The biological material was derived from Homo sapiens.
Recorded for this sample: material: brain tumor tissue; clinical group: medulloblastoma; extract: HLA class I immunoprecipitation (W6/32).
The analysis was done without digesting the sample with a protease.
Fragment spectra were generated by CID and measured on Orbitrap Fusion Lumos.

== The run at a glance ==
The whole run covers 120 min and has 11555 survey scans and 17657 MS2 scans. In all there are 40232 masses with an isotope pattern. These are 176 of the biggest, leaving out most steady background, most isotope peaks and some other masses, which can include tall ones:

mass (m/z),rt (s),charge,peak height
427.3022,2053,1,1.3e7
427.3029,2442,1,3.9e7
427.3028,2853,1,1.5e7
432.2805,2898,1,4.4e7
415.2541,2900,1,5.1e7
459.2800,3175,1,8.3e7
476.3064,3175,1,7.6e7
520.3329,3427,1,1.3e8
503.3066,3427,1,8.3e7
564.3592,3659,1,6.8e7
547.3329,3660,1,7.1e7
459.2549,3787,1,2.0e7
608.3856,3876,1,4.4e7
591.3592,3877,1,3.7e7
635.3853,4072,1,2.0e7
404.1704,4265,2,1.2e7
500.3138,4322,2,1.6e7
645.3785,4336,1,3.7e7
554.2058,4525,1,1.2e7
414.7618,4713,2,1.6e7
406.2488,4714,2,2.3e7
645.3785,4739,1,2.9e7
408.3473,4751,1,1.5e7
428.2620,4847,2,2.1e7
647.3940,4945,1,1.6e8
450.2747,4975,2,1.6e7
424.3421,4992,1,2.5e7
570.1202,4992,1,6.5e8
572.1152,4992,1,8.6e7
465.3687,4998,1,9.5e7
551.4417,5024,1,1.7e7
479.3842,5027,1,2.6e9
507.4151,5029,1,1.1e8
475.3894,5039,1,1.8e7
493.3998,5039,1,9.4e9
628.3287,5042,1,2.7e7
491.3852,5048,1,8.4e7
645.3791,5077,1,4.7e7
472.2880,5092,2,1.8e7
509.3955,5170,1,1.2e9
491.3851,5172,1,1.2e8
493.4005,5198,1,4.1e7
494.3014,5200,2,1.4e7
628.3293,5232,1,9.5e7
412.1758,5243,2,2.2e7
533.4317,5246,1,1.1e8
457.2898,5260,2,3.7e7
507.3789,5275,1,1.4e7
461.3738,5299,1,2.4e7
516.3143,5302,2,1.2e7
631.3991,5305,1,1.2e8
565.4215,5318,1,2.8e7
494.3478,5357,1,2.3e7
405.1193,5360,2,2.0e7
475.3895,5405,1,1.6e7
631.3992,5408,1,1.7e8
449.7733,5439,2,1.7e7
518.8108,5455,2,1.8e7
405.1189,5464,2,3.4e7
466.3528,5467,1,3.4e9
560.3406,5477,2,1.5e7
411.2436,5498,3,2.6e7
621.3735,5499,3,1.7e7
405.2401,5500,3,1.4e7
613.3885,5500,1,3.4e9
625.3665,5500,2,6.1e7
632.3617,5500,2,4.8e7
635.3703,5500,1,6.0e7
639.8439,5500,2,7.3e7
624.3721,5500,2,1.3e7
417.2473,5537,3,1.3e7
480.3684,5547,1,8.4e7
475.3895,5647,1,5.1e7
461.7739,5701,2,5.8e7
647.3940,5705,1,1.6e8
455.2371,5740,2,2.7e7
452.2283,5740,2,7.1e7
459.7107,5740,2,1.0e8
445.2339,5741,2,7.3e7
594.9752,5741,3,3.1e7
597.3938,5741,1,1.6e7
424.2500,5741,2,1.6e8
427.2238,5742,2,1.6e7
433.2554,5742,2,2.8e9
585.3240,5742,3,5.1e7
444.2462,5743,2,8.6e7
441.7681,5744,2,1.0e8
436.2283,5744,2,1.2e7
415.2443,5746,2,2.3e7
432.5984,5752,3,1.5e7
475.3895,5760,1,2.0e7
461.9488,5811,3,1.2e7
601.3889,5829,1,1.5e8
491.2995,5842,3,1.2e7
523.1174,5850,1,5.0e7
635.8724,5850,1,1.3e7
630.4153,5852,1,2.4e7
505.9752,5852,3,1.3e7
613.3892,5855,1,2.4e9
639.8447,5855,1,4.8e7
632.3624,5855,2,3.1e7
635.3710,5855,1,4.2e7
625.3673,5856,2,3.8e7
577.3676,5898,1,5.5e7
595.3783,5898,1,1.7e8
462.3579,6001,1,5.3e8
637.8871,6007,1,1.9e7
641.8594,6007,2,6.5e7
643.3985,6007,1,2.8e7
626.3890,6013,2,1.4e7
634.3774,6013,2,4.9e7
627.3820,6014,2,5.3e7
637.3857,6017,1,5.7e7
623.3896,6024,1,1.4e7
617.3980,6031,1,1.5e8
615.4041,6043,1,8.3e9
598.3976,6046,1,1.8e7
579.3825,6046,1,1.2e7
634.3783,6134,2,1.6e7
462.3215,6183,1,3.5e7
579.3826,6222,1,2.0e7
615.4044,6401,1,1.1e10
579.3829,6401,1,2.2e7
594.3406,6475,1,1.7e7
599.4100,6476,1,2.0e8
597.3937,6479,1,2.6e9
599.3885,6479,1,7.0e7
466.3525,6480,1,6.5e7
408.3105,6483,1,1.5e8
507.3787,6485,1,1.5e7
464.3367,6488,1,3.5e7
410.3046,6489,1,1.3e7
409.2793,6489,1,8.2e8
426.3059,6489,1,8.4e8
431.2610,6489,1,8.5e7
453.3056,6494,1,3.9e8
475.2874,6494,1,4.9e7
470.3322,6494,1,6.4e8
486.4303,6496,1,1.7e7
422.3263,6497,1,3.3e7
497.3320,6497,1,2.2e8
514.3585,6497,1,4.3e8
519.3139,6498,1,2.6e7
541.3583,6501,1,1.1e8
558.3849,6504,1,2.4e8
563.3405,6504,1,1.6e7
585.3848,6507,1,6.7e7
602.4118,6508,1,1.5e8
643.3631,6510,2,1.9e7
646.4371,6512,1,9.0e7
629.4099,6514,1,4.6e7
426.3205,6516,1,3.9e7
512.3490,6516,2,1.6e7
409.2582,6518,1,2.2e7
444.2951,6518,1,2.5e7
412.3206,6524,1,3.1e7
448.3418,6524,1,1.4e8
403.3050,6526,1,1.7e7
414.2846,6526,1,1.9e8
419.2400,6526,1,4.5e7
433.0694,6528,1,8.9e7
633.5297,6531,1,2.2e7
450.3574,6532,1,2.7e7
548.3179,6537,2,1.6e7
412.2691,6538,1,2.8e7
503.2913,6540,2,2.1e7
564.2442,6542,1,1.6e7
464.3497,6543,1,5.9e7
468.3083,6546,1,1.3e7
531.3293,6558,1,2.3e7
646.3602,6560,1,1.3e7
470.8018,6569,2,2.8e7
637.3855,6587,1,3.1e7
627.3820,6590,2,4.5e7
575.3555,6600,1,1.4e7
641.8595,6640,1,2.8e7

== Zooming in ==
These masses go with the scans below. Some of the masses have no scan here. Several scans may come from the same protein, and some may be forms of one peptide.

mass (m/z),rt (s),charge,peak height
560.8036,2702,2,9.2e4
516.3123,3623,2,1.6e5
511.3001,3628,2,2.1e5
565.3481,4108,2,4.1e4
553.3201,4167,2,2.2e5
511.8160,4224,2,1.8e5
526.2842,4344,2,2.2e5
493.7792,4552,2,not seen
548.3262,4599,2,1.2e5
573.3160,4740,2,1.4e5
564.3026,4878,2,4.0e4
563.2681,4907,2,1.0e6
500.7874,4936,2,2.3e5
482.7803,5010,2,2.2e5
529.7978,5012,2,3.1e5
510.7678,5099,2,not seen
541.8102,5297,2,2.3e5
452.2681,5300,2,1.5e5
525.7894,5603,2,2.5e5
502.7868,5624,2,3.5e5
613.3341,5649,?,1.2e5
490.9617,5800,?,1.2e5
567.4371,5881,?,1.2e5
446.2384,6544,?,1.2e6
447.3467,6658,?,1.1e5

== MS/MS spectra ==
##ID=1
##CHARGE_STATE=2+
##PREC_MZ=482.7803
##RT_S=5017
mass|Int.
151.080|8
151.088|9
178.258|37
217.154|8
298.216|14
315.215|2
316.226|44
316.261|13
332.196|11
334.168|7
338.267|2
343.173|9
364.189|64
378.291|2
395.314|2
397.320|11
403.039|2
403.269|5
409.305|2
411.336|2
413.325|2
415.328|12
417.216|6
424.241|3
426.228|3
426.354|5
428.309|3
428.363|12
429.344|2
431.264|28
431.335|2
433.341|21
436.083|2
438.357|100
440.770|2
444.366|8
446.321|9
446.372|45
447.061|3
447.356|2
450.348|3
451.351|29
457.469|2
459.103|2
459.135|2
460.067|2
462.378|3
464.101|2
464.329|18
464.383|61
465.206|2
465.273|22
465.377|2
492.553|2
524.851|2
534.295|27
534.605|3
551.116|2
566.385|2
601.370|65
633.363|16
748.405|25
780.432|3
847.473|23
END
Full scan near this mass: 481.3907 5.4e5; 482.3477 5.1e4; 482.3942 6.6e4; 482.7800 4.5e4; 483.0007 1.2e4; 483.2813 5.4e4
Assignment: ALFVGLM[+15.9949]VV (confident)
Source protein: Adenylate cyclase type 6 (ADCY6, O43306)
Annotation: 217.154 y2; 364.189 y3; 534.295 y5; 633.363 y6; 780.432 y7; 332.196 b3; 431.264 b4; 601.370 b6; 748.405 b7; 847.473 b8; 403.269 a4; 417.216 internal VGLM[+15.9949]

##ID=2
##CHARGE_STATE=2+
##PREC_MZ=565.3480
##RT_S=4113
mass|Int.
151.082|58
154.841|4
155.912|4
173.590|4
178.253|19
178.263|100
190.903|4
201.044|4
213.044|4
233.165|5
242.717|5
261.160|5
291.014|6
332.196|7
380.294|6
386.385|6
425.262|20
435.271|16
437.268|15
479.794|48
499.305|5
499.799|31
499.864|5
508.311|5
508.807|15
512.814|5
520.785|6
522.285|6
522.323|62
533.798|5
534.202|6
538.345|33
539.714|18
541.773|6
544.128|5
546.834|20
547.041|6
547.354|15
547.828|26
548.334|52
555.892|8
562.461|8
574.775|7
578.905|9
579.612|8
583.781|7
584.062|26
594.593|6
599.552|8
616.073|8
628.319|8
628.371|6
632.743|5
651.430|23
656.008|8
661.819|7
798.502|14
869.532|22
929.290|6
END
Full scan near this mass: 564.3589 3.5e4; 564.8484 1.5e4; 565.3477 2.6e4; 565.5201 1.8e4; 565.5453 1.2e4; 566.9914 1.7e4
Assignment: FLAFILHRL (confident)
Source protein: G1/S-specific cyclin-D3 (CCND3, P30281)
Annotation: 425.262 y3; 538.345 y4; 651.430 y5; 798.502 y6; 869.532 y7; 435.271 y7²⁺; 261.160 b2; 332.196 b3; 499.799 b8²⁺; 233.165 a2

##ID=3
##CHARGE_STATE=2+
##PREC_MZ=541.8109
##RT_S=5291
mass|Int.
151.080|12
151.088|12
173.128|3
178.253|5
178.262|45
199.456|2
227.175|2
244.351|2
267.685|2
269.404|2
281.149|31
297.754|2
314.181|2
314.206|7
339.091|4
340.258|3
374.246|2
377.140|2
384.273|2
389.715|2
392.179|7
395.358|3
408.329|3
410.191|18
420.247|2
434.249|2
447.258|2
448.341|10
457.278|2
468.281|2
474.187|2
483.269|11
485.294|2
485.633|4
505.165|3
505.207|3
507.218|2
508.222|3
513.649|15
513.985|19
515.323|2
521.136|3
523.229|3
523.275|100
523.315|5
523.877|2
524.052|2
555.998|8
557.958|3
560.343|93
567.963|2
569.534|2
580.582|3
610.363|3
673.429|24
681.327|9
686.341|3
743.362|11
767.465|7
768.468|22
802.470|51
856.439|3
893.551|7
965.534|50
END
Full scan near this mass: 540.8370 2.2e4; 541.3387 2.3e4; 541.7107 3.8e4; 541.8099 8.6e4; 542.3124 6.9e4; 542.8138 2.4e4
Assignment: ILIGYLEYV (confident)
Source protein: CREB-binding protein (CREBBP, Q92793) (or a close relative)
Annotation: 281.149 y2; 410.191 y3; 523.275 y4; 686.341 y5; 743.362 y6; 856.439 y7; 227.175 b2; 340.258 b3; 560.343 b5; 673.429 b6; 802.470 b7; 965.534 b8; 392.179 y3-H2O; 447.258 internal LIGY

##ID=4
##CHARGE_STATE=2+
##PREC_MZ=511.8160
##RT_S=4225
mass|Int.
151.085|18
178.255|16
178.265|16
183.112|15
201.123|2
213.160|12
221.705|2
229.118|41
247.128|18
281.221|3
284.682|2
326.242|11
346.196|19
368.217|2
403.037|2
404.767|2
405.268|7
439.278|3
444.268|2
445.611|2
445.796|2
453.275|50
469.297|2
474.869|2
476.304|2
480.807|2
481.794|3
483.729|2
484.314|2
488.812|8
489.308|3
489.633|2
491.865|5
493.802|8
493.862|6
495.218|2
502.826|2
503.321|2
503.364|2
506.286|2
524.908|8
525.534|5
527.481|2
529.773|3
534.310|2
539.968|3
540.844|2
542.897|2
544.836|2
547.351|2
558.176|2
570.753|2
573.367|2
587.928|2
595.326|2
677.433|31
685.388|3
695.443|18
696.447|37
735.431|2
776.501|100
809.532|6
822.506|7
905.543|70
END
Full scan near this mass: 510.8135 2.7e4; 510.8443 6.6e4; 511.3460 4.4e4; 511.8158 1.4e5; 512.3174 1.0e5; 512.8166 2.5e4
Assignment: SIIHILVEV (confident)
Source protein: Thrombopoietin receptor (MPL, P40238)
Annotation: 247.128 y2; 346.196 y3; 822.506 y7; 201.123 b2; 677.433 b6; 776.501 b7; 905.543 b8; 453.275 b8²⁺; 229.118 y2-H2O; 183.112 b2-H2O; 444.268 b8-H2O²⁺; 213.160 internal LV; 326.242 internal ILV

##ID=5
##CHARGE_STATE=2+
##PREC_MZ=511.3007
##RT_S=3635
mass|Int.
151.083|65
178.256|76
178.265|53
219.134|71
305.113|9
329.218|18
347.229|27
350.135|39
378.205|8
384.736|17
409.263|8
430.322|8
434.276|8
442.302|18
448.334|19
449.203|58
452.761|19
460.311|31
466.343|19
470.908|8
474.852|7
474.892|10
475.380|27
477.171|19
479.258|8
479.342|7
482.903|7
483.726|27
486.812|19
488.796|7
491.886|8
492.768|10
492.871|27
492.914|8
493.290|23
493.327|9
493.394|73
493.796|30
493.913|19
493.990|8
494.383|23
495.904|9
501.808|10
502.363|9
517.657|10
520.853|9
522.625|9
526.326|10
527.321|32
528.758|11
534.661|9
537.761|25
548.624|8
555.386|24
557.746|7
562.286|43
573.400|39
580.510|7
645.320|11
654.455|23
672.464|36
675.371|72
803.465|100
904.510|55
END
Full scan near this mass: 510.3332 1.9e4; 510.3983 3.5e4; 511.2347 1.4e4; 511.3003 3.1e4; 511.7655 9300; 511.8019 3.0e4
Assignment: DAYVILKTV (confident)
Source protein: Gelsolin (GSN, P06396)
Annotation: 219.134 y2; 347.229 y3; 460.311 y4; 573.400 y5; 672.464 y6; 350.135 b3; 449.203 b4; 562.286 b5; 675.371 b6; 803.465 b7; 904.510 b8; 452.761 b8²⁺; 329.218 y3-H2O; 442.302 y4-H2O; 555.386 y5-H2O; 654.455 y6-H2O; 409.263 y7-H2O²⁺

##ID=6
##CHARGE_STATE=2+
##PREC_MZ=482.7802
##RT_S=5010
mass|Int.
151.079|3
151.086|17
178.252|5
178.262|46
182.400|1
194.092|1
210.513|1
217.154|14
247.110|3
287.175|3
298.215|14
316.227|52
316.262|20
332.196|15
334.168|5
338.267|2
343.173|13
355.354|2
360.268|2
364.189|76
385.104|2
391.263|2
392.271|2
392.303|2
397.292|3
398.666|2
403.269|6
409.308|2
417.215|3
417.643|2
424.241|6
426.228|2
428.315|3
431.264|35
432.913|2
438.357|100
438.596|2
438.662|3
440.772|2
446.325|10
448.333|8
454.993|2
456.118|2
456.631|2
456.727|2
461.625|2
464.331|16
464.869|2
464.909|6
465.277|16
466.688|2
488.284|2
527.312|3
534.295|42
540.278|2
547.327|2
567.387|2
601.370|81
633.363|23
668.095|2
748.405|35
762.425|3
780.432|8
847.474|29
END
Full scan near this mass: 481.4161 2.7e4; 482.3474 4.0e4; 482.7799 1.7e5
The same precursor as scan 1 and at about the same time. Shared peaks include that scan's b6, b7, b8, y2, y3, y5, y6 and y7.
Assignment: ALFVGLM[+15.9949]VV (confident)
Source protein: Adenylate cyclase type 6 (ADCY6, O43306)
Annotation: 217.154 y2; 364.189 y3; 534.295 y5; 633.363 y6; 780.432 y7; 332.196 b3; 431.264 b4; 488.284 b5; 601.370 b6; 748.405 b7; 847.474 b8; 403.269 a4; 247.110 internal M[+15.9949]V; 417.215 internal VGLM[+15.9949]

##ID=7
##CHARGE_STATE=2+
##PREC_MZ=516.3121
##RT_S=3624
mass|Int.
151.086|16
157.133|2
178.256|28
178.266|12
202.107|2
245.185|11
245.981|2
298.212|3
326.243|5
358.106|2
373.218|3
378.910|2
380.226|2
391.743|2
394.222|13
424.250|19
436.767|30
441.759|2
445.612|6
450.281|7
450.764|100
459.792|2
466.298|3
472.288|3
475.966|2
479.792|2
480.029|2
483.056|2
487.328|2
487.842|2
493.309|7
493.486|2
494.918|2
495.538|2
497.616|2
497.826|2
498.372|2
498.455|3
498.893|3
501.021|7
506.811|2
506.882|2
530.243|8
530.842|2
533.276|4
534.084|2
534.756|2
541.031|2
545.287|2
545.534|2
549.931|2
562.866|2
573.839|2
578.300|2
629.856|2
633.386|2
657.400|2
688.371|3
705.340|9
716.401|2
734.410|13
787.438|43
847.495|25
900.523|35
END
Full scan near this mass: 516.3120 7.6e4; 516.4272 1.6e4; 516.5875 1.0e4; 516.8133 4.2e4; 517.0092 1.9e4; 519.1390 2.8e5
Assignment: ALLDKM[+15.9949]VLL (confident)
Source protein: Platelet glycoprotein V (GP5, P40197)
Annotation: 245.185 y2; 734.410 y6; 847.495 y7; 424.250 y7²⁺; 298.212 b3; 688.371 b6; 787.438 b7; 394.222 b7²⁺; 900.523 b8; 450.764 b8²⁺; 326.243 y3-H2O; 716.401 y6-H2O; 441.759 b8-H2O²⁺; 157.133 a2

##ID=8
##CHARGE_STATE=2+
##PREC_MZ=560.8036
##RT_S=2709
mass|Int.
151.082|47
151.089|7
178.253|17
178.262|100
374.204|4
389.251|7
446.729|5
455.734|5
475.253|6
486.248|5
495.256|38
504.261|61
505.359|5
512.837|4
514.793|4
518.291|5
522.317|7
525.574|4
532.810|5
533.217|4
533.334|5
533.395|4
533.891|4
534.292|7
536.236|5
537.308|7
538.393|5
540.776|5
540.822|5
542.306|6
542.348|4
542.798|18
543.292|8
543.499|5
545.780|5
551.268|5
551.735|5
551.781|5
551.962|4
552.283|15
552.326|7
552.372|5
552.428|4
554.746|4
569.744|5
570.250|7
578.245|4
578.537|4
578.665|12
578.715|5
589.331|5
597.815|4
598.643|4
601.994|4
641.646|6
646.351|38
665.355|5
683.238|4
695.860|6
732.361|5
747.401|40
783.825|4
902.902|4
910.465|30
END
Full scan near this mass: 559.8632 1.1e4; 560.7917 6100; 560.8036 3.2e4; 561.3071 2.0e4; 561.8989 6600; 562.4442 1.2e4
Assignment: LPYTGAETRI (confident)
Source protein: Lysyl oxidase homolog 3 (LOXL3, P58215)
Annotation: 389.251 y3; 518.291 y4; 589.331 y5; 646.351 y6; 747.401 y7; 910.465 y8; 455.734 y8²⁺; 504.261 y9²⁺; 374.204 b3; 475.253 b4; 732.361 b7; 495.256 b9²⁺; 446.729 y8-H2O²⁺; 486.248 b9-H2O²⁺; 552.283 prec-NH3²⁺

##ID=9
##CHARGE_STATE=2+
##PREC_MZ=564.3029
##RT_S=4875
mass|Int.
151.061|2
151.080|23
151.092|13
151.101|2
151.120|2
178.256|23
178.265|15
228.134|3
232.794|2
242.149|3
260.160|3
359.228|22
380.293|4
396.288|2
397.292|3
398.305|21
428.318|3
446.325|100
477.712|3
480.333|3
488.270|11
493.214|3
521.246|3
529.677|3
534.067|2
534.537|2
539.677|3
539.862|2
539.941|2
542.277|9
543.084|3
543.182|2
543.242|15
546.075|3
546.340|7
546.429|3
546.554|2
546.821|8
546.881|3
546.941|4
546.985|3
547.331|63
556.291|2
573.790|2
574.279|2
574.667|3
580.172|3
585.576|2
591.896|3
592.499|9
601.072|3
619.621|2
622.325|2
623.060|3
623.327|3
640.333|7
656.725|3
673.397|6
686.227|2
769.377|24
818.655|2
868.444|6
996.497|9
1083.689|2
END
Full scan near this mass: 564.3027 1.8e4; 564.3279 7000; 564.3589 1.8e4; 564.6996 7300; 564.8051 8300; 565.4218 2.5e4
Assignment: YLYSLEVQL (confident)
Source protein: Beta-glucuronidase (GUSB, P08236)
Annotation: 260.160 y2; 359.228 y3; 488.270 y4; 640.333 b5; 769.377 b6; 868.444 b7; 996.497 b8; 242.149 y2-H2O; 622.325 b5-H2O

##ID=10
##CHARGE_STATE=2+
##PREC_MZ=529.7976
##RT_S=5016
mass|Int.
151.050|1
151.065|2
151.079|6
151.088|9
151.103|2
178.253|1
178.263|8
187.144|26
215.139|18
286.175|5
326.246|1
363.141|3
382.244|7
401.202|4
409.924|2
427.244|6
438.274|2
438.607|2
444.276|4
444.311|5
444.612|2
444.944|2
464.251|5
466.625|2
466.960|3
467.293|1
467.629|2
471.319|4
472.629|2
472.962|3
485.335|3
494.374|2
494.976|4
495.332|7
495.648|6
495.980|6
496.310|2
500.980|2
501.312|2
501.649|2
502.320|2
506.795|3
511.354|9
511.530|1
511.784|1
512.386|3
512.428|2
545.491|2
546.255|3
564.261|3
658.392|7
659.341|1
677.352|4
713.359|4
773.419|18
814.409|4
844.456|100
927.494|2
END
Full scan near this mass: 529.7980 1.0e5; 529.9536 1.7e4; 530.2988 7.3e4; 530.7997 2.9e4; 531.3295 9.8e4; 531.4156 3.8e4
Assignment: TLADYLHLL (confident)
Source protein: Phosphopantothenate--cysteine ligase (PPCS, Q9HAB8)
Annotation: 382.244 y3; 495.332 y4; 658.392 y5; 773.419 y6; 844.456 y7; 215.139 b2; 286.175 b3; 401.202 b4; 564.261 b5; 677.352 b6; 814.409 b7; 927.494 b8; 464.251 b8²⁺; 546.255 b5-H2O; 659.341 b6-H2O; 187.144 a2

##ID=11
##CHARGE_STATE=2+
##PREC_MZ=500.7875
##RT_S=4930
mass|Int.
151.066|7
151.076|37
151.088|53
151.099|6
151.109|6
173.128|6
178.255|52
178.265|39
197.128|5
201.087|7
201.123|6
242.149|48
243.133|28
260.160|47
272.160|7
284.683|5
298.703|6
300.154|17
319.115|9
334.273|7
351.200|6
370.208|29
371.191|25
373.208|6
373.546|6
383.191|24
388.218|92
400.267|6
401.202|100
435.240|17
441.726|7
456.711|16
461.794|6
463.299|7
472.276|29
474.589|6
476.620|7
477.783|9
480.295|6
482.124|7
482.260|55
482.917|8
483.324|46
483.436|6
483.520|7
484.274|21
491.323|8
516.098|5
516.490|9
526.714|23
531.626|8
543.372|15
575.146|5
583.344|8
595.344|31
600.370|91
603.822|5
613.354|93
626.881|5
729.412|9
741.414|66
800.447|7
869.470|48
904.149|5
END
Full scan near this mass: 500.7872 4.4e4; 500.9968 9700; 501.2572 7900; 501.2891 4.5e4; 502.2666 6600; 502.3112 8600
Assignment: SLAEVLQQL (confident)
Source protein: All-trans-retinol 13,14-reductase (RETSAT, Q6NUM9)
Annotation: 260.160 y2; 388.218 y3; 600.370 y5; 729.412 y6; 800.447 y7; 201.123 b2; 272.160 b3; 401.202 b4; 613.354 b6; 741.414 b7; 869.470 b8; 242.149 y2-H2O; 243.133 y2-NH3; 370.208 y3-H2O; 371.191 y3-NH3; 484.274 y4-NH3; 583.344 y5-NH3; 383.191 b4-H2O; 482.260 b5-H2O; 595.344 b6-H2O; 173.128 a2; 373.208 a4; 201.087 internal AE; 300.154 internal AEV

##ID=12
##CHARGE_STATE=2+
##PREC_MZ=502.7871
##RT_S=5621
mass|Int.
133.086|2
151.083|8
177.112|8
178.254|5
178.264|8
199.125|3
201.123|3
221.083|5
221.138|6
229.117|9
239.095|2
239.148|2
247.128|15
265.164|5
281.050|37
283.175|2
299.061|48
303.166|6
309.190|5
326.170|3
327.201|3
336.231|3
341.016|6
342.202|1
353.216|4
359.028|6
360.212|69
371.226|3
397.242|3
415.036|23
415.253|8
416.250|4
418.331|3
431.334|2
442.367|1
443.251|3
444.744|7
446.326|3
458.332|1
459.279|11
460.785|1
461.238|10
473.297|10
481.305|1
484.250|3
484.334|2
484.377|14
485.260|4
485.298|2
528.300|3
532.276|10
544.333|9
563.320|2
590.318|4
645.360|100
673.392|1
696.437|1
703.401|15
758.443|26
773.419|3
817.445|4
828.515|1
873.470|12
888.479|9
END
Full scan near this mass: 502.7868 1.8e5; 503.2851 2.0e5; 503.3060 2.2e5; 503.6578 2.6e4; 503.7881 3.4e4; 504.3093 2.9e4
Assignment: VFDVALLDL (confident)
Source protein: Peptidyl-prolyl cis-trans isomerase FKBP9 (FKBP9, O95302)
Annotation: 247.128 y2; 360.212 y3; 473.297 y4; 544.333 y5; 461.238 b4; 532.276 b5; 645.360 b6; 758.443 b7; 873.470 b8; 229.117 y2-H2O; 342.202 y3-H2O

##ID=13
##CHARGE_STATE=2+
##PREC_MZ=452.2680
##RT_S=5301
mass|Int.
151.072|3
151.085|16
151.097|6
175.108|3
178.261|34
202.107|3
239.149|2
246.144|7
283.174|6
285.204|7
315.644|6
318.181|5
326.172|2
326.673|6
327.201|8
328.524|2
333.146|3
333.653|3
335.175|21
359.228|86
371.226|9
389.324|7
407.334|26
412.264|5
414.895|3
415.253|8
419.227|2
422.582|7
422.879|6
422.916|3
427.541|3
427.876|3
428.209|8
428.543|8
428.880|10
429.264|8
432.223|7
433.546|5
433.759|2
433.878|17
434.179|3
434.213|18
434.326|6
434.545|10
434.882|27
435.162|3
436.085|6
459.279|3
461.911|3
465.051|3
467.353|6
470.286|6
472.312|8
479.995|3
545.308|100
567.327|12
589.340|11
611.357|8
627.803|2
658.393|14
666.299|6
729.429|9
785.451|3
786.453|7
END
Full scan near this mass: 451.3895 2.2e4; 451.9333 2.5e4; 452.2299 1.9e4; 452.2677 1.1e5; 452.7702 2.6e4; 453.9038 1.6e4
Assignment: GIFGGILAGV (confident)
Source protein: Glucose-6-phosphate exchanger SLC37A1 (SLC37A1, P57057)
Annotation: 175.108 y2; 246.144 y3; 359.228 y4; 472.312 y5; 318.181 b3; 432.223 b5; 545.308 b6; 658.393 b7; 729.429 b8; 786.453 b9

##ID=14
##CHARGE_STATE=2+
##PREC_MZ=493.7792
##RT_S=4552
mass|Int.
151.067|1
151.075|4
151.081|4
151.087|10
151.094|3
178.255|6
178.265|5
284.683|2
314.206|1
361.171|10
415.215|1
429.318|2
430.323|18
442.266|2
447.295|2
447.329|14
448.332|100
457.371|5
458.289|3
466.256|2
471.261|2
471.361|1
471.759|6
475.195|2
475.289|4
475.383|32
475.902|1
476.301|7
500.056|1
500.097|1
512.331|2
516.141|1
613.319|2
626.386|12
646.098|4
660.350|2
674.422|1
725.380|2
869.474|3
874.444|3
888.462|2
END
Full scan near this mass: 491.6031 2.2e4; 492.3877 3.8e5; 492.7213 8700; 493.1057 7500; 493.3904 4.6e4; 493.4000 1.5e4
Assignment: SLLQALNEV (fairly confident)
Source protein: Cytoplasmic dynein 1 heavy chain 1 (DYNC1H1, Q14204)
Annotation: 361.171 y3; 314.206 b3; 442.266 b4; 626.386 b6; 869.474 b8

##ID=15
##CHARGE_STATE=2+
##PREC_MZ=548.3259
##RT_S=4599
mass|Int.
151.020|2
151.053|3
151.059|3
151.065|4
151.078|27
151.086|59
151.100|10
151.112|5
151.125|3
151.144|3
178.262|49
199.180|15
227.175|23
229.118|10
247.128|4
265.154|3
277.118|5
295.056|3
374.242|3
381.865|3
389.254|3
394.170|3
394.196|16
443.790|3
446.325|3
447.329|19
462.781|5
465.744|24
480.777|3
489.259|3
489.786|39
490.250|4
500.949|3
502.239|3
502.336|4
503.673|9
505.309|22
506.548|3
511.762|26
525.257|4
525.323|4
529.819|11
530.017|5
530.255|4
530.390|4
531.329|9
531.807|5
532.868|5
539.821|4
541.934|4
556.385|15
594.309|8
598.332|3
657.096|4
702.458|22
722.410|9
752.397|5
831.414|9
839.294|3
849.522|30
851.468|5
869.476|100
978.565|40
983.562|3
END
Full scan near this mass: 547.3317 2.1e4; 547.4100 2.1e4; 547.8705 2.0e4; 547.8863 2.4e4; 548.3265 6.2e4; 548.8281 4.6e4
Assignment: ILFKSIFEV (confident)
Source protein: Gap junction alpha-1 protein (GJA1, P17302)
Annotation: 247.128 y2; 394.196 y3; 594.309 y5; 722.410 y6; 869.476 y7; 227.175 b2; 374.242 b3; 502.336 b4; 702.458 b6; 849.522 b7; 978.565 b8; 489.786 b8²⁺; 229.118 y2-H2O; 851.468 y7-H2O; 480.777 b8-H2O²⁺; 199.180 a2; 277.118 internal FE; 389.254 internal LFK

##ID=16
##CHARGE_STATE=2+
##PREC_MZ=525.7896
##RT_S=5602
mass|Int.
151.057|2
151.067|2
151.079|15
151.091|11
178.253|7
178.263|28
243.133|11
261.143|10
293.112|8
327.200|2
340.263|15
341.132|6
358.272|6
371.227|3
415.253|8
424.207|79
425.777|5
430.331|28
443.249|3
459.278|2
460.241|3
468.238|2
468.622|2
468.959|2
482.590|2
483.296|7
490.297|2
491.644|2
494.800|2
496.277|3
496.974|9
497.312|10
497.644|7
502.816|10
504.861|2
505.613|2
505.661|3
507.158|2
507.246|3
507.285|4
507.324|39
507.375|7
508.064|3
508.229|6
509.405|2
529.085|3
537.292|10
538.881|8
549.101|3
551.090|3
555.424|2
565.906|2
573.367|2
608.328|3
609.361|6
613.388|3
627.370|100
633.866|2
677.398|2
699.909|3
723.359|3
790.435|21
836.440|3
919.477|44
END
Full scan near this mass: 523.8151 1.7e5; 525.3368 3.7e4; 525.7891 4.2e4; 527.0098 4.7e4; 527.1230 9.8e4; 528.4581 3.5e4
Assignment: TLLDALYEI (confident)
Source protein: Jerky protein homolog-like (JRKL, Q9Y4A0)
Annotation: 261.143 y2; 424.207 y3; 537.292 y4; 608.328 y5; 723.359 y6; 836.440 y7; 443.249 b4; 627.370 b6; 790.435 b7; 919.477 b8; 243.133 y2-H2O; 496.277 b5-H2O; 609.361 b6-H2O; 415.253 a4; 293.112 internal YE

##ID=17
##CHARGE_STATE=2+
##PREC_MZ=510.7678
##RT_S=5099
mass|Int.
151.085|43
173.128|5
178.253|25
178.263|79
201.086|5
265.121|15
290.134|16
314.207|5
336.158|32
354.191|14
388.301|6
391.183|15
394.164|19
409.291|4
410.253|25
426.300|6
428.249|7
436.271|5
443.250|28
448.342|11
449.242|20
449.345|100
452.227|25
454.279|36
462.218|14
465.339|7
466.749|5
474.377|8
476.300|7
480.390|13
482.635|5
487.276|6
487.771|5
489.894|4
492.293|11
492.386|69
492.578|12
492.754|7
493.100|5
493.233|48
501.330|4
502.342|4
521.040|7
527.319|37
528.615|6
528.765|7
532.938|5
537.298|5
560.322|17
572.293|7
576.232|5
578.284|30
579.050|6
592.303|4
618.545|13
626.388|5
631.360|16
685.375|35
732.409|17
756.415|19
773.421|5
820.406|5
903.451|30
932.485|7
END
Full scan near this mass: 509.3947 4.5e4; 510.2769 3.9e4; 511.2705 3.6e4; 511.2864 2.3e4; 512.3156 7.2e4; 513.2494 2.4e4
Assignment: SILEELAM[+15.9949]V (confident)
Source protein: RAS guanyl-releasing protein 2 (RASGRP2, Q7LDG7)
Annotation: 265.121 y2; 336.158 y3; 449.242 y4; 578.284 y5; 820.406 y7; 314.207 b3; 443.250 b4; 572.293 b5; 685.375 b6; 756.415 b7; 903.451 b8; 173.128 a2
Likely interfering peptide: FLLWATAEA, charge 2, m/z 511.27; its peaks: 290.134 y3; 391.183 y4; 462.218 y5; 560.322 b4; 631.360 b5; 732.409 b6; 932.485 b8

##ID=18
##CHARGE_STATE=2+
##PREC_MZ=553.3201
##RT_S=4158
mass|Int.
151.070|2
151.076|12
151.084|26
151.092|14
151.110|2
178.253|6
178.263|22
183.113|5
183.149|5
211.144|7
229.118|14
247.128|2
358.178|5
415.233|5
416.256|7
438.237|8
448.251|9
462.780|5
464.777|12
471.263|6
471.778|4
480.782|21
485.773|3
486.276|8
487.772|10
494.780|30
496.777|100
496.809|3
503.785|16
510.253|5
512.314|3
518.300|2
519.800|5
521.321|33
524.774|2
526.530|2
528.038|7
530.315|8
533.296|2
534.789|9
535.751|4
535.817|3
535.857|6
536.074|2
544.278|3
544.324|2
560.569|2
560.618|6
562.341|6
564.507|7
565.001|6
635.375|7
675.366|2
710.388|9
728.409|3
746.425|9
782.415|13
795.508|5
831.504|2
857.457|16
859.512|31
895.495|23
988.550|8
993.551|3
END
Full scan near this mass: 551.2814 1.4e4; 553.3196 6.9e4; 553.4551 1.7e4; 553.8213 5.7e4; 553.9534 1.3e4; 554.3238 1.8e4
Assignment: LPLM[+15.9949]KFLEV (confident)
Source protein: Protein unc-13 homolog D (UNC13D, Q70J99)
Annotation: 247.128 y2; 635.375 y5; 782.415 y6; 895.495 y7; 448.251 y7²⁺; 496.777 y8²⁺; 211.144 b2; 471.263 b4; 746.425 b6; 859.512 b7; 988.550 b8; 494.780 b8²⁺; 229.118 y2-H2O; 464.777 y8-CH4SO²⁺; 487.772 y8-H2O²⁺; 728.409 b6-H2O; 795.508 b7-CH4SO; 485.773 b8-H2O²⁺; 183.149 a2; 521.321 prec-CH4SO²⁺; 358.178 internal PLM[+15.9949]; 486.276 internal PLM[+15.9949]K; 518.300 internal KFLE

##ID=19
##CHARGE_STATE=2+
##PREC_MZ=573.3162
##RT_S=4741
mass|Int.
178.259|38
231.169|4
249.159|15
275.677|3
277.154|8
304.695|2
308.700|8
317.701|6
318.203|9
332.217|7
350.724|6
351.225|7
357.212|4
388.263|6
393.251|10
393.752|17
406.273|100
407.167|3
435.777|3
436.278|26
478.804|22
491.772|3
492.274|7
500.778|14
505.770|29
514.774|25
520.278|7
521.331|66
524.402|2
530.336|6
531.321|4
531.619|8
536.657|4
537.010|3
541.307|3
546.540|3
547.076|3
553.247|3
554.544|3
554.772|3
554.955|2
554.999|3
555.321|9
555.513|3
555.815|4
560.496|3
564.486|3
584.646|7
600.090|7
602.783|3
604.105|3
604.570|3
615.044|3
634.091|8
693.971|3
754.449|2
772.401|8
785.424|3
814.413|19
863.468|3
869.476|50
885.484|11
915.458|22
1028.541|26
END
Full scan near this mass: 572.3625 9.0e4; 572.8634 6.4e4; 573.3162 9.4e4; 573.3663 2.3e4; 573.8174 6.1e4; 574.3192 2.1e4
Assignment: YLDKFFTLV (confident)
Source protein: Dedicator of cytokinesis protein 6 (DOCK6, Q96HP0)
Annotation: 231.169 y2; 332.217 y3; 754.449 y6; 869.476 y7; 277.154 b2; 520.278 b4; 814.413 b6; 915.458 b7; 1028.541 b8; 514.774 b8²⁺; 505.770 b8-H2O²⁺; 249.159 a2; 357.212 internal LDK

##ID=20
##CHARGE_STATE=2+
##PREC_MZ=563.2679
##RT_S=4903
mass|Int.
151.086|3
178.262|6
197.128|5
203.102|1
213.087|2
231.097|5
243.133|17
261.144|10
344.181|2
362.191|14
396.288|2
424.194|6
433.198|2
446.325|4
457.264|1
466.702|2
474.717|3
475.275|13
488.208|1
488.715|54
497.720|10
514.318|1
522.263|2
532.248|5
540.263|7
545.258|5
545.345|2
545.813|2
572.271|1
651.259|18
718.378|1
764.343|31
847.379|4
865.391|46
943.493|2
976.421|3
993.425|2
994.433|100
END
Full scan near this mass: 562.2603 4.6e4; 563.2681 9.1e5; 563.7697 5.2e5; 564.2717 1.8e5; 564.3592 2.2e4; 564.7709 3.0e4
Assignment: M[+15.9949]PYGWLTEI (confident)
Source protein: Mineralization regulator ANKH (ANKH, Q9HCJ1)
Annotation: 261.144 y2; 362.191 y3; 475.275 y4; 718.378 y6; 651.259 b5; 764.343 b6; 865.391 b7; 994.433 b8; 243.133 y2-H2O; 344.181 y3-H2O; 457.264 y4-H2O; 847.379 b7-H2O; 976.421 b8-H2O; 203.102 internal TE-CO; 213.087 internal TE-H2O; 231.097 internal TE

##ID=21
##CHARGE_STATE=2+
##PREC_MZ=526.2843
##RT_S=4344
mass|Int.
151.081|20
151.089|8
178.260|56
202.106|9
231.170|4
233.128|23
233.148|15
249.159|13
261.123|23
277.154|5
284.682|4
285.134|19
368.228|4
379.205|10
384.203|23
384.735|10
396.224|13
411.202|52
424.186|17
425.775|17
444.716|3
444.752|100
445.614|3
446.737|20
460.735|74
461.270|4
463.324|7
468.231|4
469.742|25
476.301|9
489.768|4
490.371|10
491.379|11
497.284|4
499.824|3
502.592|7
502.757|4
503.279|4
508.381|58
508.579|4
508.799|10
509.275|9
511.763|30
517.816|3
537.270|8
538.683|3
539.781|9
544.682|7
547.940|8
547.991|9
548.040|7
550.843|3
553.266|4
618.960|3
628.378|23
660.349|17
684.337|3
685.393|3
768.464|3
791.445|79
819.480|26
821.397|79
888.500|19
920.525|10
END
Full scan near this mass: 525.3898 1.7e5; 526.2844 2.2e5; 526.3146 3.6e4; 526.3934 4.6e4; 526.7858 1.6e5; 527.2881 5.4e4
Assignment: YPYIFHVL (confident)
Source protein: Constitutive coactivator of PPAR-gamma-like protein 1 (FAM120A, Q9NZB2)
Annotation: 231.170 y2; 368.228 y3; 628.378 y5; 791.445 y6; 396.224 y6²⁺; 888.500 y7; 444.752 y7²⁺; 261.123 b2; 424.186 b3; 537.270 b4; 684.337 b5; 821.397 b6; 411.202 b6²⁺; 460.735 b7²⁺; 497.284 y4-H2O; 233.128 a2; 509.275 a4; 249.159 internal YI-CO; 277.154 internal YI; 285.134 internal FH; 384.203 internal FHV

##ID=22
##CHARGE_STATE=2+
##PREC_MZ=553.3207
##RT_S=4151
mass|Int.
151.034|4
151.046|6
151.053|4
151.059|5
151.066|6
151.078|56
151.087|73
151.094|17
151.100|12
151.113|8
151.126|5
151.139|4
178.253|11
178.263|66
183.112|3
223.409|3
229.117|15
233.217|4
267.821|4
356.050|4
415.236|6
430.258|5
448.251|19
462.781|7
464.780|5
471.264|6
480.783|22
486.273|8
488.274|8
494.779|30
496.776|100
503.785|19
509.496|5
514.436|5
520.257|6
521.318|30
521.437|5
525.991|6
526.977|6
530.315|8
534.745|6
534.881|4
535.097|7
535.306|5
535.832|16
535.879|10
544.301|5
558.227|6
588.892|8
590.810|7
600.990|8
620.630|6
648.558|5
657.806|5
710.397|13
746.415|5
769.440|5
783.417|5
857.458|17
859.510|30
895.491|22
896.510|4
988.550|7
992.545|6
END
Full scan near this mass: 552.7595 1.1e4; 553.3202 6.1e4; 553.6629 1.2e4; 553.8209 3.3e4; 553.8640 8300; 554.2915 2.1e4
The same precursor as scan 18 and at about the same time. Shared peaks include that scan's b4, b7, b8, b8²⁺, y7, y7²⁺ and y8²⁺.
Assignment: LPLM[+15.9949]KFLEV (confident)
Source protein: Protein unc-13 homolog D (UNC13D, Q70J99)
Annotation: 895.491 y7; 448.251 y7²⁺; 992.545 y8; 496.776 y8²⁺; 471.264 b4; 859.510 b7; 430.258 b7²⁺; 988.550 b8; 494.779 b8²⁺; 229.117 y2-H2O; 464.780 y8-CH4SO²⁺; 521.318 prec-CH4SO²⁺; 486.273 internal PLM[+15.9949]K

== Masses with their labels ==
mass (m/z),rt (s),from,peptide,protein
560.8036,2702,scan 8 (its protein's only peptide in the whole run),LPYTGAETRI,LOXL3 (rests on one peptide)
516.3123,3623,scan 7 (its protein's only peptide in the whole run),ALLDKM[+15.9949]VLL,GP5 (rests on one peptide)
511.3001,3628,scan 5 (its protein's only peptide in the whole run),DAYVILKTV,GSN (rests on one peptide)
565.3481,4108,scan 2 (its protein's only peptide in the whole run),FLAFILHRL,CCND3 (rests on one peptide)
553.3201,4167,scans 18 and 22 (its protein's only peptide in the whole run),LPLM[+15.9949]KFLEV,UNC13D (rests on one peptide)
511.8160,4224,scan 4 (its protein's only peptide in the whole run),SIIHILVEV,MPL (rests on one peptide)
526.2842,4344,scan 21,YPYIFHVL,FAM120A
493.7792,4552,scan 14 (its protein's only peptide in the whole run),SLLQALNEV,DYNC1H1 (rests on one peptide)
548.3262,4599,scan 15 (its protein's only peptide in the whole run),ILFKSIFEV,GJA1 (rests on one peptide)
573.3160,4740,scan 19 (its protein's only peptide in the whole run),YLDKFFTLV,DOCK6 (rests on one peptide)
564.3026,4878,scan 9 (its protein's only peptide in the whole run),YLYSLEVQL,GUSB (rests on one peptide)
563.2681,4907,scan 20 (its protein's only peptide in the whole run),M[+15.9949]PYGWLTEI,ANKH (rests on one peptide)
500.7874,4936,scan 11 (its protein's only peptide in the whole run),SLAEVLQQL,RETSAT (rests on one peptide)
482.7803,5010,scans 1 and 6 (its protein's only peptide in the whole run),ALFVGLM[+15.9949]VV,ADCY6 (rests on one peptide)
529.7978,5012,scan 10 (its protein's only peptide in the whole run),TLADYLHLL,PPCS (rests on one peptide)
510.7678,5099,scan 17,SILEELAM[+15.9949]V,RASGRP2
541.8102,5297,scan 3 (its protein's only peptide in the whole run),ILIGYLEYV,CREBBP (or a close relative) (rests on one peptide)
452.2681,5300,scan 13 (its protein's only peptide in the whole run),GIFGGILAGV,SLC37A1 (rests on one peptide)
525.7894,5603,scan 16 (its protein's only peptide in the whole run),TLLDALYEI,JRKL (rests on one peptide)
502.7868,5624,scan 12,VFDVALLDL,FKBP9
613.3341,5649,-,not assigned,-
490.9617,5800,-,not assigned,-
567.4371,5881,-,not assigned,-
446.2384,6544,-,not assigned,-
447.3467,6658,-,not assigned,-